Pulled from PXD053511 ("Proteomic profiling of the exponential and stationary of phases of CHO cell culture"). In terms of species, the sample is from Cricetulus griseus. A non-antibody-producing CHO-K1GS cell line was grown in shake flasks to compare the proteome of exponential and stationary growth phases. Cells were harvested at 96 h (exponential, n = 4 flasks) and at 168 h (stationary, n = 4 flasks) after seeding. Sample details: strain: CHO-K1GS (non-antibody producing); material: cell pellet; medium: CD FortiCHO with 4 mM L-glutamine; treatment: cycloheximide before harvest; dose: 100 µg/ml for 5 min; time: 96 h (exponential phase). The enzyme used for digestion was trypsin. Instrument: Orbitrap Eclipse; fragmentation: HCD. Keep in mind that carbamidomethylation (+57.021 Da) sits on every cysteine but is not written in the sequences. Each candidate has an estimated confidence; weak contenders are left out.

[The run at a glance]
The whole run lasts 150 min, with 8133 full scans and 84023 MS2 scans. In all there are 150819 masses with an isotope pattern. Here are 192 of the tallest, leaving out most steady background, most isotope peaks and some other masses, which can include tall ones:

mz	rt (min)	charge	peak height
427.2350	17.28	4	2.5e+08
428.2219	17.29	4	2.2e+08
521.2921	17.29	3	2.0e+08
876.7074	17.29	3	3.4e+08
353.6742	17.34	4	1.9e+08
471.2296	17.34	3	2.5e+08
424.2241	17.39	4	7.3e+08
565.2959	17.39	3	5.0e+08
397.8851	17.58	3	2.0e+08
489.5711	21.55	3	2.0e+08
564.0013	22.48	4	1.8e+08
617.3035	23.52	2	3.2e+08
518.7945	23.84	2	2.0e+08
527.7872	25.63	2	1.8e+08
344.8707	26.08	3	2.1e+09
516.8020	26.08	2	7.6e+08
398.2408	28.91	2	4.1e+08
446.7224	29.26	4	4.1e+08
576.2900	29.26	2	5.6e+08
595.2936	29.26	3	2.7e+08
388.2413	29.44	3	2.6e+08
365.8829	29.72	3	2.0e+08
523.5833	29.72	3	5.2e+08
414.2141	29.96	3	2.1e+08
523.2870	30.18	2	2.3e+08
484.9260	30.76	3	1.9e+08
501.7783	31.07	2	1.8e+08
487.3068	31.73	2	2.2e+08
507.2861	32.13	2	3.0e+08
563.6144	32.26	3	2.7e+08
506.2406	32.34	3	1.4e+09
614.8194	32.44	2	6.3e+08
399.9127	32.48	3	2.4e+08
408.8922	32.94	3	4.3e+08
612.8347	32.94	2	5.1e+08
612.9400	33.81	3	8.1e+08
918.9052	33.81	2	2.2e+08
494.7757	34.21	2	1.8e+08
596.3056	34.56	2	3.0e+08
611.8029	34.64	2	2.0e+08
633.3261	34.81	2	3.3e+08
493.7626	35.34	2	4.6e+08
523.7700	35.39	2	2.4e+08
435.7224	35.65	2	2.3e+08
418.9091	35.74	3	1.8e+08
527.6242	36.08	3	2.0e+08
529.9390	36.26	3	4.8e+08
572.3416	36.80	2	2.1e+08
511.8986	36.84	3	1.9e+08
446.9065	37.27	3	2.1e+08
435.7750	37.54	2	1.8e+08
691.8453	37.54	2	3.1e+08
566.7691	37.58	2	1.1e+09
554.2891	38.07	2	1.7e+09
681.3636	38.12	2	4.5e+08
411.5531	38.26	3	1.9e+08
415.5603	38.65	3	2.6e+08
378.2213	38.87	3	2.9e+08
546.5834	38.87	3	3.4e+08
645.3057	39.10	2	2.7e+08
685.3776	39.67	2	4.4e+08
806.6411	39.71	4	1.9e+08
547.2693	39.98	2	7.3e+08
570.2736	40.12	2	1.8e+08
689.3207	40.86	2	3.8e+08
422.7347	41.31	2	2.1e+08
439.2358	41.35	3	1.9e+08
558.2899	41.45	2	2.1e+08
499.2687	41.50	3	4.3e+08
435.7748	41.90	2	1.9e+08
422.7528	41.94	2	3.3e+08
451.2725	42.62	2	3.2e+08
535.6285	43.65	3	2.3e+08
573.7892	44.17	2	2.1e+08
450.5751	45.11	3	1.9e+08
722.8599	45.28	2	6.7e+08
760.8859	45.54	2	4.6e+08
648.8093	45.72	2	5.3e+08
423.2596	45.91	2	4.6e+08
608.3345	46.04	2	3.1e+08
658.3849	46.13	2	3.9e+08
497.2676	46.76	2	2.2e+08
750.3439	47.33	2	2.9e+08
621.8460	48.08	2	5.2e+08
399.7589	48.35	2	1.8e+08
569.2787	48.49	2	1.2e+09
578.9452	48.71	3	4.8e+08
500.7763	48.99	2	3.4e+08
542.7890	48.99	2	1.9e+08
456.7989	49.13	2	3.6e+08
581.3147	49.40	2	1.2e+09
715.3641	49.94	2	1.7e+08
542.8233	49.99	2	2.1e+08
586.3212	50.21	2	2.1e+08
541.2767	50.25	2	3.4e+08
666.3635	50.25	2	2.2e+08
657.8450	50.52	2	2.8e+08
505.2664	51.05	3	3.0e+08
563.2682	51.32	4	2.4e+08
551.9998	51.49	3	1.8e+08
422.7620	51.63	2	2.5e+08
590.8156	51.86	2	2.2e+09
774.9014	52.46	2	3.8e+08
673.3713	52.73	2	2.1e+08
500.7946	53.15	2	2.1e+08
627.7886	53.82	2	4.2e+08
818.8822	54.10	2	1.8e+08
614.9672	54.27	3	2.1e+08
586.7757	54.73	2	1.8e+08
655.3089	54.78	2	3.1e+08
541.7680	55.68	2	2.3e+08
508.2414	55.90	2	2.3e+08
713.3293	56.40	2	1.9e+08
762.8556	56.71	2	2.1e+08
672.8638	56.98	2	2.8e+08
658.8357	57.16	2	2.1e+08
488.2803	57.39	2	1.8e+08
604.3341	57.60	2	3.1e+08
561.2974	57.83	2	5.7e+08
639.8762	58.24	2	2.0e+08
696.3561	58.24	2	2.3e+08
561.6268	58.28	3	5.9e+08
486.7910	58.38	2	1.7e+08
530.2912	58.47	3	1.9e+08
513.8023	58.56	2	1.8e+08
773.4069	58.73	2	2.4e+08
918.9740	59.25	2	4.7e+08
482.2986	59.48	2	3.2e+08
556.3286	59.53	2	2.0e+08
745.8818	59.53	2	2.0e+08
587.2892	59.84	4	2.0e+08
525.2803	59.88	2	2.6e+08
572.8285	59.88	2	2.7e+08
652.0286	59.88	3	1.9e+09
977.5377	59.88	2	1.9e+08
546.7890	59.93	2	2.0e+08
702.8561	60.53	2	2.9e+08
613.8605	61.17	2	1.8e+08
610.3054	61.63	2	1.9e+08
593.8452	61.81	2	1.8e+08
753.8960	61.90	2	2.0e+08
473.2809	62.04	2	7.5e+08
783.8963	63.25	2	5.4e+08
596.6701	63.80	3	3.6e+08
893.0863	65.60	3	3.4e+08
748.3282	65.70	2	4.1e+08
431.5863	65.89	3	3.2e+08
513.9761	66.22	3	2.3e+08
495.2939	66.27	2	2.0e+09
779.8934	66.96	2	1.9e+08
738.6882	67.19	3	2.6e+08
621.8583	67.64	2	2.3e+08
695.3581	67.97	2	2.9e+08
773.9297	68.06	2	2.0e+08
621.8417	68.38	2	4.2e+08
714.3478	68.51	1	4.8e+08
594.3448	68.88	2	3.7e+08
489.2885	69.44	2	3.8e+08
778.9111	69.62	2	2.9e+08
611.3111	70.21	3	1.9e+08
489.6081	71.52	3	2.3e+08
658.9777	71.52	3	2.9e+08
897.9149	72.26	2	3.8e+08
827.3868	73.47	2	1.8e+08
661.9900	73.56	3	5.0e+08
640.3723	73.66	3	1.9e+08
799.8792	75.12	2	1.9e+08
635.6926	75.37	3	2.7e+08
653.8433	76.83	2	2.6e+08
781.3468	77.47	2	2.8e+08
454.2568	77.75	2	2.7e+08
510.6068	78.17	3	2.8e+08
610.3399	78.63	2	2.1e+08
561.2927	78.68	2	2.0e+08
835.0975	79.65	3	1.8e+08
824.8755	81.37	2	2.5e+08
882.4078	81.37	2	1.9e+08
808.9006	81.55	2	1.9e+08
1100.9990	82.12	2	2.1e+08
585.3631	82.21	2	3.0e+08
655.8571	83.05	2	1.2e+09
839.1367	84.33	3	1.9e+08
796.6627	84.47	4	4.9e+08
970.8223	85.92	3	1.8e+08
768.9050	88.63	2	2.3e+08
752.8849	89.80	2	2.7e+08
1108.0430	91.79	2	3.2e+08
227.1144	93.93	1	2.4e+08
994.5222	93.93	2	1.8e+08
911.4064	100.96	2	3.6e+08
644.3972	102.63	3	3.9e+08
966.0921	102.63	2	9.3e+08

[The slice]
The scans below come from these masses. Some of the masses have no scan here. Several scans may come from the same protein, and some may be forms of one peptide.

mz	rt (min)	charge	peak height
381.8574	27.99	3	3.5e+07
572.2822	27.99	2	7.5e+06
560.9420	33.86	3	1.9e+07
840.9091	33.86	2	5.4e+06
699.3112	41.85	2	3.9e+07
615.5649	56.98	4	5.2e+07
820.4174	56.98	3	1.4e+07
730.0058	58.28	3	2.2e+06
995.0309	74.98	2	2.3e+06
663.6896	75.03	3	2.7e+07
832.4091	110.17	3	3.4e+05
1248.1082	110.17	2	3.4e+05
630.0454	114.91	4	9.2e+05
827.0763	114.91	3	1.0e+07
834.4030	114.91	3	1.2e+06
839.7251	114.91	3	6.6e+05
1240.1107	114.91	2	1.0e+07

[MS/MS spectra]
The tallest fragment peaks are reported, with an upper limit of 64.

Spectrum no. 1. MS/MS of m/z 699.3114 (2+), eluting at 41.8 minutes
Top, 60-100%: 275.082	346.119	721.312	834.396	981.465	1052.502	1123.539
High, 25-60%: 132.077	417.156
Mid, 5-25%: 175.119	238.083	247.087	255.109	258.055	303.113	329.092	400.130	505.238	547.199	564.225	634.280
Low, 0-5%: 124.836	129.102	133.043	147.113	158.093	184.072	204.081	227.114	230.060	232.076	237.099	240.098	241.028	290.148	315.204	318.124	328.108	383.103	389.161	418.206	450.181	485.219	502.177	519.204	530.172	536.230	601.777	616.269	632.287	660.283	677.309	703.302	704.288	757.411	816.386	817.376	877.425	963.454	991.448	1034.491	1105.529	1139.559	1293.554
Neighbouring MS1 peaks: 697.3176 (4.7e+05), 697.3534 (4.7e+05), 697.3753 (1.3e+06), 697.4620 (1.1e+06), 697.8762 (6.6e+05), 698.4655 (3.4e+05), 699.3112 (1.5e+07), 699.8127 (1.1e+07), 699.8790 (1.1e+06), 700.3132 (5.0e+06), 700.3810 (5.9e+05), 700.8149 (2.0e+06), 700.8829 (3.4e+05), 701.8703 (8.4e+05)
Possible identities:
  NCAAFLSESQDR	near certain, 99%
From: ATP synthase peripheral stalk subunit d, mitochondrial (Atp5pd, G3GTF9)
Peaks accounted for: imm(C(cam)) (133.043) | y1-NH3 (158.093) | y1 (175.119) | internal CA-CO (204.081) | internal CA (232.076) | a2 (247.087) | b2-NH3 (258.055) | b2 (275.082) | y2 (290.148) | internal CAA (303.113) | a3 (318.124) | b3-H2O (328.108) | b3-NH3 (329.092) | b3 (346.119) | a4 (389.161) | b4-NH3 (400.130) | b4 (417.156) | y3 (418.206) | internal CAAF (450.181) | y4 (505.238) | a5 (536.230) | b5-NH3 (547.199) | b5 (564.225) | y5-H2O (616.269) | y5 (634.280) | b6-NH3 (660.283) | b6 (677.309) | y6-H2O (703.302) | y6-NH3 (704.288) | y6 (721.312) | y7-H2O (816.386) | y7-NH3 (817.376) | y7 (834.396) | y8-H2O (963.454) | y8 (981.465) | y9-H2O (1034.491) | y9 (1052.502) | y10-H2O (1105.529) | y10 (1123.539)

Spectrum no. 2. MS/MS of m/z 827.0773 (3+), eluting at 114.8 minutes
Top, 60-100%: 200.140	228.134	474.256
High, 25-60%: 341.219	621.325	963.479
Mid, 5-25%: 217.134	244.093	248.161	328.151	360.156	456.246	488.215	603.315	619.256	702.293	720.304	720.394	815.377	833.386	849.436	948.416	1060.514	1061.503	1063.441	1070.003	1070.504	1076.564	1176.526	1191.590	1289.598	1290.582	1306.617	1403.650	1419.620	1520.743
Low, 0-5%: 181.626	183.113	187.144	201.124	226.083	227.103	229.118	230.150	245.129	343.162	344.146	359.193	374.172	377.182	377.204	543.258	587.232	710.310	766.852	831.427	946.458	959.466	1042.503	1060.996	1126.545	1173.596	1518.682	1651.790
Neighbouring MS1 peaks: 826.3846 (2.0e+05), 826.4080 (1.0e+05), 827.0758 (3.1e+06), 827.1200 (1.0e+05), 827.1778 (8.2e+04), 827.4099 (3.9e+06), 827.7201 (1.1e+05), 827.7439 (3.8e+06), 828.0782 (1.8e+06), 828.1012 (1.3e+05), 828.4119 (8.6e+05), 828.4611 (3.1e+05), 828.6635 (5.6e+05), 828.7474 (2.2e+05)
Possible identities:
  NIIPFDQMTIDDLNEVFPETK	near certain, 99%
From: ATP synthase peripheral stalk subunit d, mitochondrial (Atp5pd, G3GTF9)
Peaks accounted for: a2 (200.140) | internal PF-CO (217.134) | internal PE (227.103) | b2 (228.134) | y4-NH3++ (229.118) | y2-H2O (230.150) | internal DQ (244.093) | internal PF (245.129) | y2 (248.161) | internal PET (328.151) | b3 (341.219) | internal DLN (343.162) | internal IDD (344.146) | y3-H2O (359.193) | internal PFD (360.156) | internal FPE (374.172) | y3 (377.204) | y4-H2O (456.246) | y4 (474.256) | internal PFDQ (488.215) | y5-H2O (603.315) | internal PFDQM (619.256) | y5 (621.325) | internal PFDQMT (720.304) | y6 (720.394) | y7-H2O (831.427) | y7 (849.436) | y8-NH3 (946.458) | b8 (959.466) | y8 (963.479) | b9-H2O (1042.503) | b9 (1060.514) | y18-H2O++ (1060.996) | y18++ (1070.003) | y18++ iso1 (1070.504) | y9 (1076.564) | y19++ (1126.545) | b10 (1173.596) | y10 (1191.590) | y11-NH3 (1289.598) | y11 (1306.617) | b12 (1403.650) | y13 (1520.743) | y14 (1651.790)

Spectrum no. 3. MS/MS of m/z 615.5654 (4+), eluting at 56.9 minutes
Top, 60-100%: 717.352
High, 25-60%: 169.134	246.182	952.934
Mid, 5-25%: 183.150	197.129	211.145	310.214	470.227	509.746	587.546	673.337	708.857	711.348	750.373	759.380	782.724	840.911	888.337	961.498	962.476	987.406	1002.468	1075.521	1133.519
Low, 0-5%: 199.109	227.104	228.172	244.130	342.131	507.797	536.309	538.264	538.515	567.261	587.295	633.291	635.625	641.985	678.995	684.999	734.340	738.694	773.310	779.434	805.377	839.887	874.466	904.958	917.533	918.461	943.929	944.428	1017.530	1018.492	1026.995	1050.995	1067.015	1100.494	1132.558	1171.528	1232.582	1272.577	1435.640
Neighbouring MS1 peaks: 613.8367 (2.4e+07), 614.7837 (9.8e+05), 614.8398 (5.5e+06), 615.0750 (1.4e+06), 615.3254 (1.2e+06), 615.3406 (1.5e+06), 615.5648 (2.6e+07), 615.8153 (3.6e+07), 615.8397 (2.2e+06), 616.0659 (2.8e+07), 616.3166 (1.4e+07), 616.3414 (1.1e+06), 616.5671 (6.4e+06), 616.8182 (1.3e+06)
Possible identities:
  IPVPEDKYTALVDNEEREDVK	near certain, 99%
From: ATP synthase peripheral stalk subunit d, mitochondrial (Atp5pd, G3GTF9)
Peaks accounted for: internal PV-CO (169.134) | a2 (183.150) | internal PV (197.129) | internal PE-CO (199.109) | b2 (211.145) | internal PE (227.104) | y2-H2O (228.172) | internal DK (244.130) | y2 (246.182) | b3 (310.214) | internal PED (342.131) | internal PEDK (470.227) | y8++ (509.746) | b5 (536.309) | y18++++ (538.264) | y18++++ iso1 (538.515) | y9++ (567.261) | y20++++ (587.295) | y20++++ iso1 (587.546) | internal PEDKY (633.291) | y16+++ (641.985) | y11++ (673.337) | y17+++ (684.999) | y12++ (708.857) | y18+++ (717.352) | internal PEDKYT (734.340) | b19+++ (738.694) | y19+++ (750.373) | y13++ (759.380) | b7 (779.434) | y20+++ (782.724) | y14++ (840.911) | y15++ (904.958) | y16++ (962.476) | y8 (1018.492) | y17++ (1026.995) | y18-NH3++ (1067.015) | y18++ (1075.521) | y9 (1133.519) | y10 (1232.582)

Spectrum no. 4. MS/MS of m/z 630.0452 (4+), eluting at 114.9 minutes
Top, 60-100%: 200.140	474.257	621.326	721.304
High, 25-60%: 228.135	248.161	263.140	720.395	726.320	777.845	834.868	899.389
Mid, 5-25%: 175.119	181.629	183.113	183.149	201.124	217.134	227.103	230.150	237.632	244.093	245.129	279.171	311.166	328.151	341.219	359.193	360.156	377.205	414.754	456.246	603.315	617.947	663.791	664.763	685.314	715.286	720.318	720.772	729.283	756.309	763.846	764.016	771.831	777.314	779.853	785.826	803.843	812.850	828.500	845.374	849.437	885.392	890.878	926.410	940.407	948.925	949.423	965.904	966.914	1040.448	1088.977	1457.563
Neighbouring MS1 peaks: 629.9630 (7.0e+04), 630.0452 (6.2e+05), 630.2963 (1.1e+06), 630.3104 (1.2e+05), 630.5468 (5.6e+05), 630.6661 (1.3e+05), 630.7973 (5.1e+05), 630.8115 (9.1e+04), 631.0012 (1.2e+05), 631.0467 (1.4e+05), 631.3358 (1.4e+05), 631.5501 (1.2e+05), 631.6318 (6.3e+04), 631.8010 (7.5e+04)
Relative to scan 2, the neutral mass is about 37.94 Da heavier. Recurring here: scan 2's b2, b3, y2, y3, y4, y5, y6 and y7. Moved by the same mass, divided by the ion's charge: scan 2's y18++ to 1088.977.
Possible identities:
  NIIPFDQMTIDDLNEVFPETK with a calcium ion in place of two protons (+37.947 Da) (unlocalised)	very likely, 90%
From: ATP synthase peripheral stalk subunit d, mitochondrial (Atp5pd, G3GTF9)
Peaks accounted for: a2 (200.140) | internal PF-CO (217.134) | internal PE (227.103) | b2 (228.135) | y2-H2O (230.150) | y4++ (237.632) | internal DQ (244.093) | internal PF (245.129) | y2 (248.161) | y5++ (311.166) | internal PET (328.151) | b3 (341.219) | y3-H2O (359.193) | internal PFD (360.156) | y3 (377.205) | y4-H2O (456.246) | y4 (474.257) | y5-H2O (603.315) | y5 (621.326) | y12-H2O++ (720.318) | y6 (720.395) | y13++ (779.853) | y14++ (845.374) | y7 (849.437) | y16++ (966.914) | y17++ (1040.448) | y18++ (1088.977)

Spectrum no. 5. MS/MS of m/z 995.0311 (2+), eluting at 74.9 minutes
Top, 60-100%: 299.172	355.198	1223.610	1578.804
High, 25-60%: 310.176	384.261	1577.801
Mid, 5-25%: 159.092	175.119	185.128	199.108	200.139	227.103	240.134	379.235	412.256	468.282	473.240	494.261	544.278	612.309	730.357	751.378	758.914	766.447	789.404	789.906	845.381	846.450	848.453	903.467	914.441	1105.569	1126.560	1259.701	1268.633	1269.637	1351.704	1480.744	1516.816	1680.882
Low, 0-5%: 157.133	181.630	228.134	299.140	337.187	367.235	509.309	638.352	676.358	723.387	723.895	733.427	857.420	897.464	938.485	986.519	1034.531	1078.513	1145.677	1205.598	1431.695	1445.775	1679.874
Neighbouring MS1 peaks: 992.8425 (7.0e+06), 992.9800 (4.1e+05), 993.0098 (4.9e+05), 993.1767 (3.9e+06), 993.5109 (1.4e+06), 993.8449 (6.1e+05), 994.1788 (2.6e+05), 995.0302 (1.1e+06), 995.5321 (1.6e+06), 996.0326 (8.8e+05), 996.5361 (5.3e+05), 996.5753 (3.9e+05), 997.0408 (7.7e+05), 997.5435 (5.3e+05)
Possible identities:
  LANLPEKPPAIDWAYYK	near certain, 99%
From: ATP synthase peripheral stalk subunit d, mitochondrial (Atp5pd, G3GTF9)
Peaks accounted for: a2 (157.133) | imm(W) (159.092) | b2 (185.128) | internal PE-CO (199.108) | internal NL-CO (200.139) | internal PE (227.103) | internal NL (228.134) | b3 (299.172) | y2 (310.176) | internal PEK-H2O (337.187) | internal PEK (355.198) | internal PPAI (379.235) | a4 (384.261) | b4 (412.256) | internal LPEK (468.282) | y3 (473.240) | internal PPAID (494.261) | b5 (509.309) | y4 (544.278) | y10++ (612.309) | b6 (638.352) | y11++ (676.358) | b13++ (723.387) | y5 (730.357) | b14++ (758.914) | b7 (766.447) | y13++ (789.404) | y13++ iso1 (789.906) | y6 (845.381) | y16++ (938.485) | precursor-NH3++ (986.519) | y9 (1126.560) | y10-H2O (1205.598) | y10 (1223.610) | b12 (1259.701) | y11 (1351.704) | b13 (1445.775) | y12 (1480.744) | b14 (1516.816) | y13 (1577.801) | y13 iso1 (1578.804) | b15 (1679.874) | b15 iso1 (1680.882)

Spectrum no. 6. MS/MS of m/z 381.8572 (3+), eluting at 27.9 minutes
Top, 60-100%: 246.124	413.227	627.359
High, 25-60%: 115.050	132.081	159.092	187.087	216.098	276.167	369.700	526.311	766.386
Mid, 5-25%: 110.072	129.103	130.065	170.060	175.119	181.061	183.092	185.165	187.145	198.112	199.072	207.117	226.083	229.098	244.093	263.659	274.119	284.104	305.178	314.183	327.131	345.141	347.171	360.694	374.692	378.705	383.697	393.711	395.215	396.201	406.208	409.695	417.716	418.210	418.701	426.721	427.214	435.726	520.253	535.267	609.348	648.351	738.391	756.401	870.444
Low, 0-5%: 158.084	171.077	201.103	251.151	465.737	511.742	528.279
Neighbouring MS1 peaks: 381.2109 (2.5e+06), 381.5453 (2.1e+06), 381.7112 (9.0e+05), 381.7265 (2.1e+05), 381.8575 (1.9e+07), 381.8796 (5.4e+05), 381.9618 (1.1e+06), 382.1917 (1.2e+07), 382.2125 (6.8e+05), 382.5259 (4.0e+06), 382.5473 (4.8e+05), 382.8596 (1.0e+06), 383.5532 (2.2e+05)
Possible identities:
  SWNETLHTR	near certain, 99%
From: ATP synthase peripheral stalk subunit d, mitochondrial (Atp5pd, G3GTF9)
Peaks accounted for: imm(H) (110.072) | imm(W) (159.092) | y1 (175.119) | y3-H2O++ (198.112) | y3++ (207.117) | internal NE-CO (216.098) | internal NE-H2O (226.083) | internal NE (244.093) | a2 (246.124) | internal LH (251.151) | y4++ (263.659) | b2 (274.119) | y2 (276.167) | y5-H2O++ (305.178) | y5++ (314.183) | internal NET-H2O (327.131) | internal NET (345.141) | y6-H2O++ (369.700) | y6++ (378.705) | y3-H2O (395.215) | y3-NH3 (396.201) | y3 (413.227) | y7-H2O++ (426.721) | y7-NH3++ (427.214) | y7++ (435.726) | y8-NH3++ (520.253) | y4 (526.311) | y5-H2O (609.348) | y5 (627.359) | y6-H2O (738.391) | y6 (756.401) | y7 (870.444)

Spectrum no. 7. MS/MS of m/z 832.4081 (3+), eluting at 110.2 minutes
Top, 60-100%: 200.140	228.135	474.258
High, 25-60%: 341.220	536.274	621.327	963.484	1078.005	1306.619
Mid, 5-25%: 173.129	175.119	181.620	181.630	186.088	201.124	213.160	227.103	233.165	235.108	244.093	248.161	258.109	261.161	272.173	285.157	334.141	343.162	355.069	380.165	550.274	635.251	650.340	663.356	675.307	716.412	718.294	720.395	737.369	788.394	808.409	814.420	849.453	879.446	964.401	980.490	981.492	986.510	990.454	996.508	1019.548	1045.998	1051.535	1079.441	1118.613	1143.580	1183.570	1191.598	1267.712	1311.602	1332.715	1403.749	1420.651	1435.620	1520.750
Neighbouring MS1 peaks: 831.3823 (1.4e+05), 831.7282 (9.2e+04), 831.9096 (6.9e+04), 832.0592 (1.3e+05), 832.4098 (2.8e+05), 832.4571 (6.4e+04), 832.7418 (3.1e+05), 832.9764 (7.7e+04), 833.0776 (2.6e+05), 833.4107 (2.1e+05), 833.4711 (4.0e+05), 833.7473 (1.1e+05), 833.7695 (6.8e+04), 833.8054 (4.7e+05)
Against scan 2, this peptide measures about 15.99 Da heavier. The peaks in common include scan 2's y2, y4, y5, y6, y8, y10, y11 and y13. Shifted by that mass, divided by the ion's charge: scan 2's y18++ to 1078.005.
Possible identities:
  NIIPFDQM[Oxidation]TIDDLNEVFPETK	near certain, 99%
From: ATP synthase peripheral stalk subunit d, mitochondrial (Atp5pd, G3GTF9)
Peaks accounted for: a2 (200.140) | internal PE (227.103) | b2 (228.135) | internal DQ (244.093) | y2 (248.161) | b3 (341.220) | internal DLN (343.162) | y4 (474.258) | y5 (621.327) | internal PFDQM[Oxidation] (635.251) | y6 (720.395) | y8 (963.484) | y18-CH4SO++ (1045.998) | y18++ (1078.005) | y10 (1191.598) | y11 (1306.619) | y13 (1520.750)

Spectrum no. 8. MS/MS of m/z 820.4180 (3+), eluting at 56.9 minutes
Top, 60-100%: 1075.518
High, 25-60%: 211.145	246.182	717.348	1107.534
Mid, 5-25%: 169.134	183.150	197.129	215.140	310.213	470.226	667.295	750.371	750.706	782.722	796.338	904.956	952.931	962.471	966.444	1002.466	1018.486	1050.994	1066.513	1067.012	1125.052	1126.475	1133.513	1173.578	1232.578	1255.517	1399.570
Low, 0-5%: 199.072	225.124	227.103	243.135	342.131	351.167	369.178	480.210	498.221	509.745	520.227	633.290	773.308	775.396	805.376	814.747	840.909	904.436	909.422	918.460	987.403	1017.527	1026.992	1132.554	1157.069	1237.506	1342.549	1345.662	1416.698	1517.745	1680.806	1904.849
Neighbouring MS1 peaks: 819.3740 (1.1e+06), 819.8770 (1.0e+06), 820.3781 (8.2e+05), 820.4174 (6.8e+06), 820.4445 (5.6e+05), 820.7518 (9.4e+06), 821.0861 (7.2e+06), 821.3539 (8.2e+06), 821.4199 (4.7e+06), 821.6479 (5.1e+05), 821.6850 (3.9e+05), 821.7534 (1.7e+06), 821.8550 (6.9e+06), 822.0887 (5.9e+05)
Same neutral mass as scan 3, at another charge and at about the same time. Recurring here: that scan's y10, y14++, y15++, y16++, y17++, y18++, y18+++ and y20+++.
Possible identities:
  IPVPEDKYTALVDNEEREDVK	near certain, 99%
From: ATP synthase peripheral stalk subunit d, mitochondrial (Atp5pd, G3GTF9)
Peaks accounted for: internal PV-CO (169.134) | a2 (183.150) | internal PV (197.129) | b2 (211.145) | internal PE (227.103) | y2 (246.182) | b3 (310.213) | internal PED (342.131) | internal PEDK (470.226) | y8++ (509.745) | internal PEDKY (633.290) | y18+++ (717.348) | y13-H2O++ (750.371) | y6 (775.396) | y20+++ (782.722) | precursor-NH3+++ (814.747) | y14++ (840.909) | y7 (904.436) | y15++ (904.956) | y16++ (962.471) | y8 (1018.486) | y17++ (1026.992) | y18-H2O++ (1066.513) | y18-NH3++ (1067.012) | y18++ (1075.518) | b19++ (1107.534) | y19++ (1125.052) | y9 (1133.513) | b20++ (1157.069) | y20++ (1173.578) | y10 (1232.578) | y11 (1345.662) | y12 (1416.698) | y13 (1517.745) | y14 (1680.806)
Probably mixed in: ELGSECGIEFDEEK (2+, m/z 821.35): b2 (243.135) | y4 (520.227) | y5 (667.295) | y6 (796.338) | y7 (909.422) | y8 (966.444) | y9 (1126.475) | b11 (1237.506) | y10 (1255.517) | y11 (1342.549) | y12 (1399.570)

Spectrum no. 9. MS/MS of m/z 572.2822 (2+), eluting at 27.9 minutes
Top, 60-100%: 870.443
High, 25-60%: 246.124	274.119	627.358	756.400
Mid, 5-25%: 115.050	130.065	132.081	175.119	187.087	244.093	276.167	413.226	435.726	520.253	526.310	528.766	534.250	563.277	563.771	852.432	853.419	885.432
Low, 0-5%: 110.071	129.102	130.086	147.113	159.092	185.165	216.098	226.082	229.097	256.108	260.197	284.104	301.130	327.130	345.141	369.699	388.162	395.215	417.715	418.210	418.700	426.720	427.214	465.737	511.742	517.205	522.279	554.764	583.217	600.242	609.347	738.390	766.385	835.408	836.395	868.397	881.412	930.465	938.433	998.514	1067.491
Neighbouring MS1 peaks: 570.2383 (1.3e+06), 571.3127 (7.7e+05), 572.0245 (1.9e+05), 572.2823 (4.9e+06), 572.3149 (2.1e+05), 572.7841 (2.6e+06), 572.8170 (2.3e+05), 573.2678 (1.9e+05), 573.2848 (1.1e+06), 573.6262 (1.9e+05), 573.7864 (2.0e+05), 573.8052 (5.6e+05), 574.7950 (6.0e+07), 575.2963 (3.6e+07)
Same neutral mass as scan 6, at another charge and at about the same time. Shared peaks include that scan's y1, y2, y3, y4, y5, y6, y7 and y7++.
Possible identities:
  SWNETLHTR	near certain, 99%
From: ATP synthase peripheral stalk subunit d, mitochondrial (Atp5pd, G3GTF9)
Peaks accounted for: imm(H) (110.071) | imm(W) (159.092) | y1 (175.119) | internal NE-CO (216.098) | internal NE-H2O (226.082) | internal NE (244.093) | a2 (246.124) | b2-H2O (256.108) | b2 (274.119) | y2 (276.167) | internal WN (301.130) | internal NET-H2O (327.130) | internal NET (345.141) | y6-H2O++ (369.699) | b3 (388.162) | y3-H2O (395.215) | y3 (413.226) | y7-H2O++ (426.720) | y7-NH3++ (427.214) | y7++ (435.726) | b4 (517.205) | y8-NH3++ (520.253) | y4 (526.310) | y8++ (528.766) | precursor-H2O++ (563.277) | precursor-NH3++ (563.771) | b5-H2O (600.242) | y5-H2O (609.347) | y5 (627.358) | y6-H2O (738.390) | y6 (756.400) | y7-H2O (852.432) | y7-NH3 (853.419) | b7 (868.397) | y7 (870.443)

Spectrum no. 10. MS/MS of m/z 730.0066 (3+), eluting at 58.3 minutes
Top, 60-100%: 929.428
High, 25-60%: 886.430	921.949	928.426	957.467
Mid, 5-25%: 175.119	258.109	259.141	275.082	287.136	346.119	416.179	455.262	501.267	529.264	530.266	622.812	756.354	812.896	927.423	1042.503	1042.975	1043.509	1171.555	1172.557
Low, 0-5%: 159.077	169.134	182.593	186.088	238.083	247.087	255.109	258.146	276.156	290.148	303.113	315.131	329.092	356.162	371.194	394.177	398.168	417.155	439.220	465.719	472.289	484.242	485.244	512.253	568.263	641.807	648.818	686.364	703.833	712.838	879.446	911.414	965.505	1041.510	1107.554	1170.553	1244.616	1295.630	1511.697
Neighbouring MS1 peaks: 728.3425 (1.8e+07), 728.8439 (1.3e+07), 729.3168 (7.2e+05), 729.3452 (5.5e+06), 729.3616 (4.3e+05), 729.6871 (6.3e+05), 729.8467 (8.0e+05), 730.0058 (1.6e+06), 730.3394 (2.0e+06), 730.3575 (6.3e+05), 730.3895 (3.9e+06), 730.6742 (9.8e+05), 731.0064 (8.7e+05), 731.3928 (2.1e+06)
Relative to scan 1, the neutral mass is about 790.39 Da heavier. The peaks in common include scan 1's b2, b3 and b4. Shifted by that mass: scan 1's y1 to 965.505 (y7 here), y4 to 1295.630 (y10 here), y6 to 1511.697 (y12 here).
Possible identities:
  NCAAFLSESQDRIQEYEK	near certain, 99%
From: ATP synthase peripheral stalk subunit d, mitochondrial (Atp5pd, G3GTF9)
Peaks accounted for: a2 (247.087) | y2-H2O (258.146) | b2 (275.082) | y2 (276.156) | internal AAF (290.148) | internal CAA (303.113) | b3-NH3 (329.092) | b3 (346.119) | internal IQE (371.194) | b4 (417.155) | y3 (439.220) | y4 (568.263) | y11-H2O++ (703.833) | y11++ (712.838) | y12++ (756.354) | y13++ (812.896) | y14++ (886.430) | y15++ (921.949) | y16++ (957.467) | y7 (965.505) | y10 (1295.630) | y12 (1511.697)

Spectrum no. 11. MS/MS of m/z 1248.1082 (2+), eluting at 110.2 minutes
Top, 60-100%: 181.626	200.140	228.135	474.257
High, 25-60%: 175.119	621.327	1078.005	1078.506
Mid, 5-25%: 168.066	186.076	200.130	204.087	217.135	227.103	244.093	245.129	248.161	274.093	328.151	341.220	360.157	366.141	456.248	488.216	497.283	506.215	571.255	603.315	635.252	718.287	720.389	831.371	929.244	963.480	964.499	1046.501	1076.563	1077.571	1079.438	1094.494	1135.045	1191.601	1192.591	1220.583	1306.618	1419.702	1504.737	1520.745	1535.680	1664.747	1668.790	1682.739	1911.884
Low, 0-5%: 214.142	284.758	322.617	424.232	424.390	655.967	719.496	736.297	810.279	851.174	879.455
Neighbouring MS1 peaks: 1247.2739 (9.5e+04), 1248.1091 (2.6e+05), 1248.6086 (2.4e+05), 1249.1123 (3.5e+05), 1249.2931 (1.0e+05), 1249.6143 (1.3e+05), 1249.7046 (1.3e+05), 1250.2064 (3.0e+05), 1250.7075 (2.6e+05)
Same neutral mass as scan 7, in a different charge state and at about the same time. Recurring here: that scan's y4, y5, y6, y8, y10, y11, y13 and y18++.
Possible identities:
  NIIPFDQM[Oxidation]TIDDLNEVFPETK	near certain, 99%
From: ATP synthase peripheral stalk subunit d, mitochondrial (Atp5pd, G3GTF9)
Peaks accounted for: a2 (200.140) | internal PF-CO (217.135) | internal PE (227.103) | b2 (228.135) | internal DQ (244.093) | internal PF (245.129) | y2 (248.161) | internal PET (328.151) | b3 (341.220) | internal PFD (360.157) | y4-H2O (456.248) | y4 (474.257) | internal PFDQ (488.216) | y5-H2O (603.315) | y5 (621.327) | internal PFDQM[Oxidation] (635.252) | y6 (720.389) | internal PFDQM[Oxidation]T (736.297) | y8 (963.480) | y9 (1076.563) | y9 iso1 (1077.571) | y18++ (1078.005) | y18++ iso1 (1078.506) | y10 (1191.601) | y11 (1306.618) | y12 (1419.702) | y13 (1520.745)

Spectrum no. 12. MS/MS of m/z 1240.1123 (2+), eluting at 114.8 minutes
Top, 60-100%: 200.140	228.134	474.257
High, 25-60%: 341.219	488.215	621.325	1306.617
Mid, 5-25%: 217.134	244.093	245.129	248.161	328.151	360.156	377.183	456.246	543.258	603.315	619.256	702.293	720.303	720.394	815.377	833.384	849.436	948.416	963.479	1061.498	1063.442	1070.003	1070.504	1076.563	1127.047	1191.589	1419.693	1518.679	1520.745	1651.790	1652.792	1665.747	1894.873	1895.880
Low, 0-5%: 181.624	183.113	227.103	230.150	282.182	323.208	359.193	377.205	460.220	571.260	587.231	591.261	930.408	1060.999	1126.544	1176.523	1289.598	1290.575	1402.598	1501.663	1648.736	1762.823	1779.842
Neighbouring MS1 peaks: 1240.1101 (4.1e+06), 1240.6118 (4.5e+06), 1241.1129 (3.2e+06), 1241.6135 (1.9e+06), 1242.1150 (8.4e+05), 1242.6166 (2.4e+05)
Same neutral mass as scan 2, at another charge and at about the same time. Shared peaks include scan 2's y8, y9, y10, y11, y13, y14, y18++ and y19++.
Possible identities:
  NIIPFDQMTIDDLNEVFPETK	near certain, 99%
From: ATP synthase peripheral stalk subunit d, mitochondrial (Atp5pd, G3GTF9)
Peaks accounted for: a2 (200.140) | internal PF-CO (217.134) | internal PE (227.103) | b2 (228.134) | y2-H2O (230.150) | internal DQ (244.093) | internal PF (245.129) | y2 (248.161) | b3-H2O (323.208) | internal PET (328.151) | b3 (341.219) | y3-H2O (359.193) | internal PFD (360.156) | y3 (377.205) | y4-H2O (456.246) | y4 (474.257) | internal PFDQ (488.215) | y5-H2O (603.315) | internal PFDQM (619.256) | y5 (621.325) | internal PFDQMT (720.303) | y6 (720.394) | y7 (849.436) | y8 (963.479) | y18-H2O++ (1060.999) | y18-NH3++ (1061.498) | y18++ (1070.003) | y18++ iso1 (1070.504) | y9 (1076.563) | y19++ (1126.544) | y19++ iso1 (1127.047) | y10 (1191.589) | y11-NH3 (1289.598) | y11 (1306.617) | y12 (1419.693) | y13 (1520.745) | y14 (1651.790) | y14 iso1 (1652.792) | y15-NH3 (1762.823) | y15 (1779.842) | y16 (1894.873) | y16 iso1 (1895.880)

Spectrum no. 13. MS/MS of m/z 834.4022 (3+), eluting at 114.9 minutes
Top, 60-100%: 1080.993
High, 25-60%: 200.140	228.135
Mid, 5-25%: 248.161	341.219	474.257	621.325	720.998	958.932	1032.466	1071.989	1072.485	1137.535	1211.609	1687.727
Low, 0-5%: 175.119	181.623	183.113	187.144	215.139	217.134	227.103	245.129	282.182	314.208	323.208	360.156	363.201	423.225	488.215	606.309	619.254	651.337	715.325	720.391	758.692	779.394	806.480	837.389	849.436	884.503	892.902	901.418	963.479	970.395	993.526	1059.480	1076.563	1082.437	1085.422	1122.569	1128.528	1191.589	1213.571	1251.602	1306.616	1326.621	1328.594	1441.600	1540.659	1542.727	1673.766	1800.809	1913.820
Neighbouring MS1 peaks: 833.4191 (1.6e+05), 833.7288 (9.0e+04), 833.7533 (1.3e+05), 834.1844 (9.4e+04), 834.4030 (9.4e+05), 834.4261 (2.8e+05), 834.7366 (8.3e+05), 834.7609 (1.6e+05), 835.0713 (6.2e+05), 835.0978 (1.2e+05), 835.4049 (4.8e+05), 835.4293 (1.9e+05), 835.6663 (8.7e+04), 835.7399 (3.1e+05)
Compared with scan 2, the neutral mass is about 21.97 Da heavier. Shared peaks include scan 2's y2, y4, y5, y6, y7, y8, y9 and y10. Shifted by that mass, divided by the ion's charge: scan 2's y11 to 1328.594, y13 to 1542.727, y14 to 1673.766, y18++ to 1080.993, y19++ to 1137.535.
Possible identities:
  NIIPFDQMTIDDLNEVFPETK with a sodium ion in place of a proton (+21.982 Da); the site is not settled	very likely, 90%
From: ATP synthase peripheral stalk subunit d, mitochondrial (Atp5pd, G3GTF9)
Peaks accounted for: internal TI-CO (187.144) | a2 (200.140) | internal TI (215.139) | internal PF-CO (217.134) | internal PE (227.103) | b2 (228.135) | internal PF (245.129) | y2 (248.161) | b3-H2O (323.208) | b3 (341.219) | internal PFD (360.156) | y4 (474.257) | internal PFDQ (488.215) | internal PFDQM (619.254) | y5 (621.325) | y6 (720.391) | y18+++ (720.998) | y19+++ (758.692) | y14++ (837.389) | y7 (849.436) | y15-NH3++ (892.902) | y15++ (901.418) | y16++ (958.932) | y8 (963.479) | y17++ (1032.466) | y18-H2O++ (1071.989) | y18-NH3++ (1072.485) | y9 (1076.563) | y18++ (1080.993) | y19-H2O++ (1128.528) | y19++ (1137.535) | y10 (1191.589) | y11 (1328.594) | y13 (1542.727) | y14 (1673.766)

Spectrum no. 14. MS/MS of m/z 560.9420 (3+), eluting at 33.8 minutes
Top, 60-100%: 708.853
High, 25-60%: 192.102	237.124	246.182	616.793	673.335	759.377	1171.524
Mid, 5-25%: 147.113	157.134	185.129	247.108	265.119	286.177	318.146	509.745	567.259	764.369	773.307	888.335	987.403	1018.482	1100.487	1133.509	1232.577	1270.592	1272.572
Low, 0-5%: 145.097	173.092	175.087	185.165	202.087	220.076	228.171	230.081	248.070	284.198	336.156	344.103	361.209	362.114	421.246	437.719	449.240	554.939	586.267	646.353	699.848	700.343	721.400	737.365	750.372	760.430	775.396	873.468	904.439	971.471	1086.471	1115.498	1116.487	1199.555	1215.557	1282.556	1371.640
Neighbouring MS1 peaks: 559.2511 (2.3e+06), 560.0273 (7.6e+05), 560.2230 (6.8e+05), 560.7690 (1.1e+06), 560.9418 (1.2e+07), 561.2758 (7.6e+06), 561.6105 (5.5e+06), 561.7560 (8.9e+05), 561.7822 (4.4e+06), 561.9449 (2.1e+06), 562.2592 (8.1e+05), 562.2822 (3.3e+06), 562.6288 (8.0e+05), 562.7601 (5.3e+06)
Compared with scan 8, the neutral mass is about 778.43 Da lighter. The peaks in common include scan 8's y2, y6, y7, y8, y8++, y9 and y10.
Possible identities:
  YTALVDNEEREDVK	near certain, 99%
From: ATP synthase peripheral stalk subunit d, mitochondrial (Atp5pd, G3GTF9)
Peaks accounted for: internal TA-CO (145.097) | y1 (147.113) | internal AL-CO (157.134) | internal TA (173.092) | internal AL (185.129) | y2-H2O (228.171) | a2 (237.124) | y2 (246.182) | b2-H2O (247.108) | b2 (265.119) | internal ALV (284.198) | internal TAL (286.177) | b3-H2O (318.146) | b3 (336.156) | y3 (361.209) | a4 (421.246) | b4 (449.240) | y8++ (509.745) | precursor-H2O+++ (554.939) | y9++ (567.259) | y10++ (616.793) | y5 (646.353) | y11++ (673.335) | y12-H2O++ (699.848) | y12-NH3++ (700.343) | y12++ (708.853) | y13-H2O++ (750.372) | y13++ (759.377) | y6 (775.396) | y7 (904.439) | y8 (1018.482) | y9-H2O (1115.498) | y9-NH3 (1116.487) | y9 (1133.509) | y10-NH3 (1215.557) | y10 (1232.577)

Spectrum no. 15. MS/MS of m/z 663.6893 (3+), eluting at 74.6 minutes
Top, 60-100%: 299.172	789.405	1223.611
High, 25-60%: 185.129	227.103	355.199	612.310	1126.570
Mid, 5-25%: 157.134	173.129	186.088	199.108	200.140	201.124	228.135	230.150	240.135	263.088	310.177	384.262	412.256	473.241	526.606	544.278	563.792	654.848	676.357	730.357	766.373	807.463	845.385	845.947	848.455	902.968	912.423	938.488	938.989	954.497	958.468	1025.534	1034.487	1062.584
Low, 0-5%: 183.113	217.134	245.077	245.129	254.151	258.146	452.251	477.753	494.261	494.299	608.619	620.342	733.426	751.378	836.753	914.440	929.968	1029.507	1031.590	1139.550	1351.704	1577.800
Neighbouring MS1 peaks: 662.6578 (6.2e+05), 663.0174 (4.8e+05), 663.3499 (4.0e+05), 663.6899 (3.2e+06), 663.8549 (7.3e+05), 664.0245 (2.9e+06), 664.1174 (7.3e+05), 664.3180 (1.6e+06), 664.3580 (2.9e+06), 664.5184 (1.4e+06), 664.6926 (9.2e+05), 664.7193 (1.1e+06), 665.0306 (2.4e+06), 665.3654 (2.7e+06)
Same neutral mass as scan 5, at another charge and at about the same time. Shared peaks include scan 5's y6, y10, y10++, y11, y11++, y13, y13++ and y16++.
Possible identities:
  LANLPEKPPAIDWAYYK	near certain, 99%
From: ATP synthase peripheral stalk subunit d, mitochondrial (Atp5pd, G3GTF9)
Peaks accounted for: a2 (157.134) | b2 (185.129) | internal AN (186.088) | internal PE-CO (199.108) | internal NL-CO (200.140) | internal PE (227.103) | internal NL (228.135) | internal EK-CO (230.150) | internal EK-H2O (240.135) | internal EK (258.146) | b3 (299.172) | y2 (310.177) | internal PEK (355.199) | a4 (384.262) | b4 (412.256) | internal PEKP (452.251) | y3 (473.241) | internal PPAID (494.261) | y4 (544.278) | y10++ (612.310) | b6-H2O (620.342) | y11++ (676.357) | y5 (730.357) | y13++ (789.405) | y6 (845.385) | y14++ (845.947) | y15++ (902.968) | y16-NH3++ (929.968) | y16++ (938.488) | y16++ iso1 (938.989) | y7 (958.468) | y8 (1029.507) | b10 (1031.590) | y10 (1223.611) | y11 (1351.704) | y13 (1577.800)

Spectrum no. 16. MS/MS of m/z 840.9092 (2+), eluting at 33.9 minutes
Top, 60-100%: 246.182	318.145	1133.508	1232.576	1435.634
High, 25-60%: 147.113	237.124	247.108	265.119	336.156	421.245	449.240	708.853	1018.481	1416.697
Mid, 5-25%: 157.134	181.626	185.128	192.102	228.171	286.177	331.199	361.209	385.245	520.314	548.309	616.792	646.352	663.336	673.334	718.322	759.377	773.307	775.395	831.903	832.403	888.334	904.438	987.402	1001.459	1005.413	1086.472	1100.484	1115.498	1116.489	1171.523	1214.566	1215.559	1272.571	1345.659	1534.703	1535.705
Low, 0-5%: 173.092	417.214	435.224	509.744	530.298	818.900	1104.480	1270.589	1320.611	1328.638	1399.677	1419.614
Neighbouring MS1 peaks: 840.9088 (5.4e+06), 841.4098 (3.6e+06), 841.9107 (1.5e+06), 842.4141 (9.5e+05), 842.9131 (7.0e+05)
The same neutral mass as scan 14, at another charge and at about the same time. Recurring here: scan 14's y8, y8++, y9, y10, y10++, y11++, y12++ and y13++.
Possible identities:
  YTALVDNEEREDVK	near certain, 99%
From: ATP synthase peripheral stalk subunit d, mitochondrial (Atp5pd, G3GTF9)
Peaks accounted for: y1 (147.113) | internal AL-CO (157.134) | internal TA (173.092) | internal AL (185.128) | y2-H2O (228.171) | a2 (237.124) | y2 (246.182) | b2-H2O (247.108) | b2 (265.119) | internal TAL (286.177) | b3-H2O (318.145) | b3 (336.156) | y3 (361.209) | internal TALV (385.245) | a4 (421.245) | b4 (449.240) | y8++ (509.744) | a5 (520.314) | b5-H2O (530.298) | b5 (548.309) | y10++ (616.792) | y5 (646.352) | b6 (663.336) | y11++ (673.334) | y12++ (708.853) | b12++ (718.322) | y13++ (759.377) | y6 (775.395) | precursor-H2O++ (831.903) | precursor-NH3++ (832.403) | y7 (904.438) | y8-NH3 (1001.459) | y8 (1018.481) | y9-H2O (1115.498) | y9-NH3 (1116.489) | y9 (1133.508) | y10-H2O (1214.566) | y10-NH3 (1215.559) | y10 (1232.576) | b11 (1320.611) | y11-NH3 (1328.638) | y11 (1345.659) | y12-NH3 (1399.677) | y12 (1416.697) | b12 (1435.634) | b13 (1534.703) | b13 iso1 (1535.705)

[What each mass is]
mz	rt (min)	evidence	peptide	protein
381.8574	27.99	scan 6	SWNETLHTR	Atp5pd
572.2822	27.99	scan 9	SWNETLHTR	Atp5pd
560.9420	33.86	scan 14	YTALVDNEEREDVK	Atp5pd
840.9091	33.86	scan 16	YTALVDNEEREDVK	Atp5pd
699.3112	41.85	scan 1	NCAAFLSESQDR	Atp5pd
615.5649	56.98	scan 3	IPVPEDKYTALVDNEEREDVK	Atp5pd
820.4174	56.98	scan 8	IPVPEDKYTALVDNEEREDVK	Atp5pd
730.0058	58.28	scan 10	NCAAFLSESQDRIQEYEK	Atp5pd
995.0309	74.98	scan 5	LANLPEKPPAIDWAYYK	Atp5pd
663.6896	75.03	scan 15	LANLPEKPPAIDWAYYK	Atp5pd
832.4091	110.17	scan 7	NIIPFDQM[Oxidation]TIDDLNEVFPETK	Atp5pd
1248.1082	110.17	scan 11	NIIPFDQM[Oxidation]TIDDLNEVFPETK	Atp5pd
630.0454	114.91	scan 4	NIIPFDQMTIDDLNEVFPETK with a calcium ion in place of two protons (+37.947 Da) (unlocalised)	Atp5pd
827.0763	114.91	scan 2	NIIPFDQMTIDDLNEVFPETK	Atp5pd
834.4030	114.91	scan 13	NIIPFDQMTIDDLNEVFPETK with a sodium ion in place of a proton (+21.982 Da) (unlocalised)	Atp5pd
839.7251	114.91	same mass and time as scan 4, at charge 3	NIIPFDQMTIDDLNEVFPETK with a calcium ion in place of two protons (+37.947 Da); the site is not settled	Atp5pd
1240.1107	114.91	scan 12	NIIPFDQMTIDDLNEVFPETK	Atp5pd

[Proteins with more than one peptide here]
- Scans 1, 2, 3, 4, 5, 6, 7, 8, 9, 10, 11, 12, 13, 14, 15 and 16: 7 peptides of ATP synthase peripheral stalk subunit d, mitochondrial (Atp5pd, G3GTF9). These scans cover residues 33-58, 79-117 and 124-144 of its 161 residues.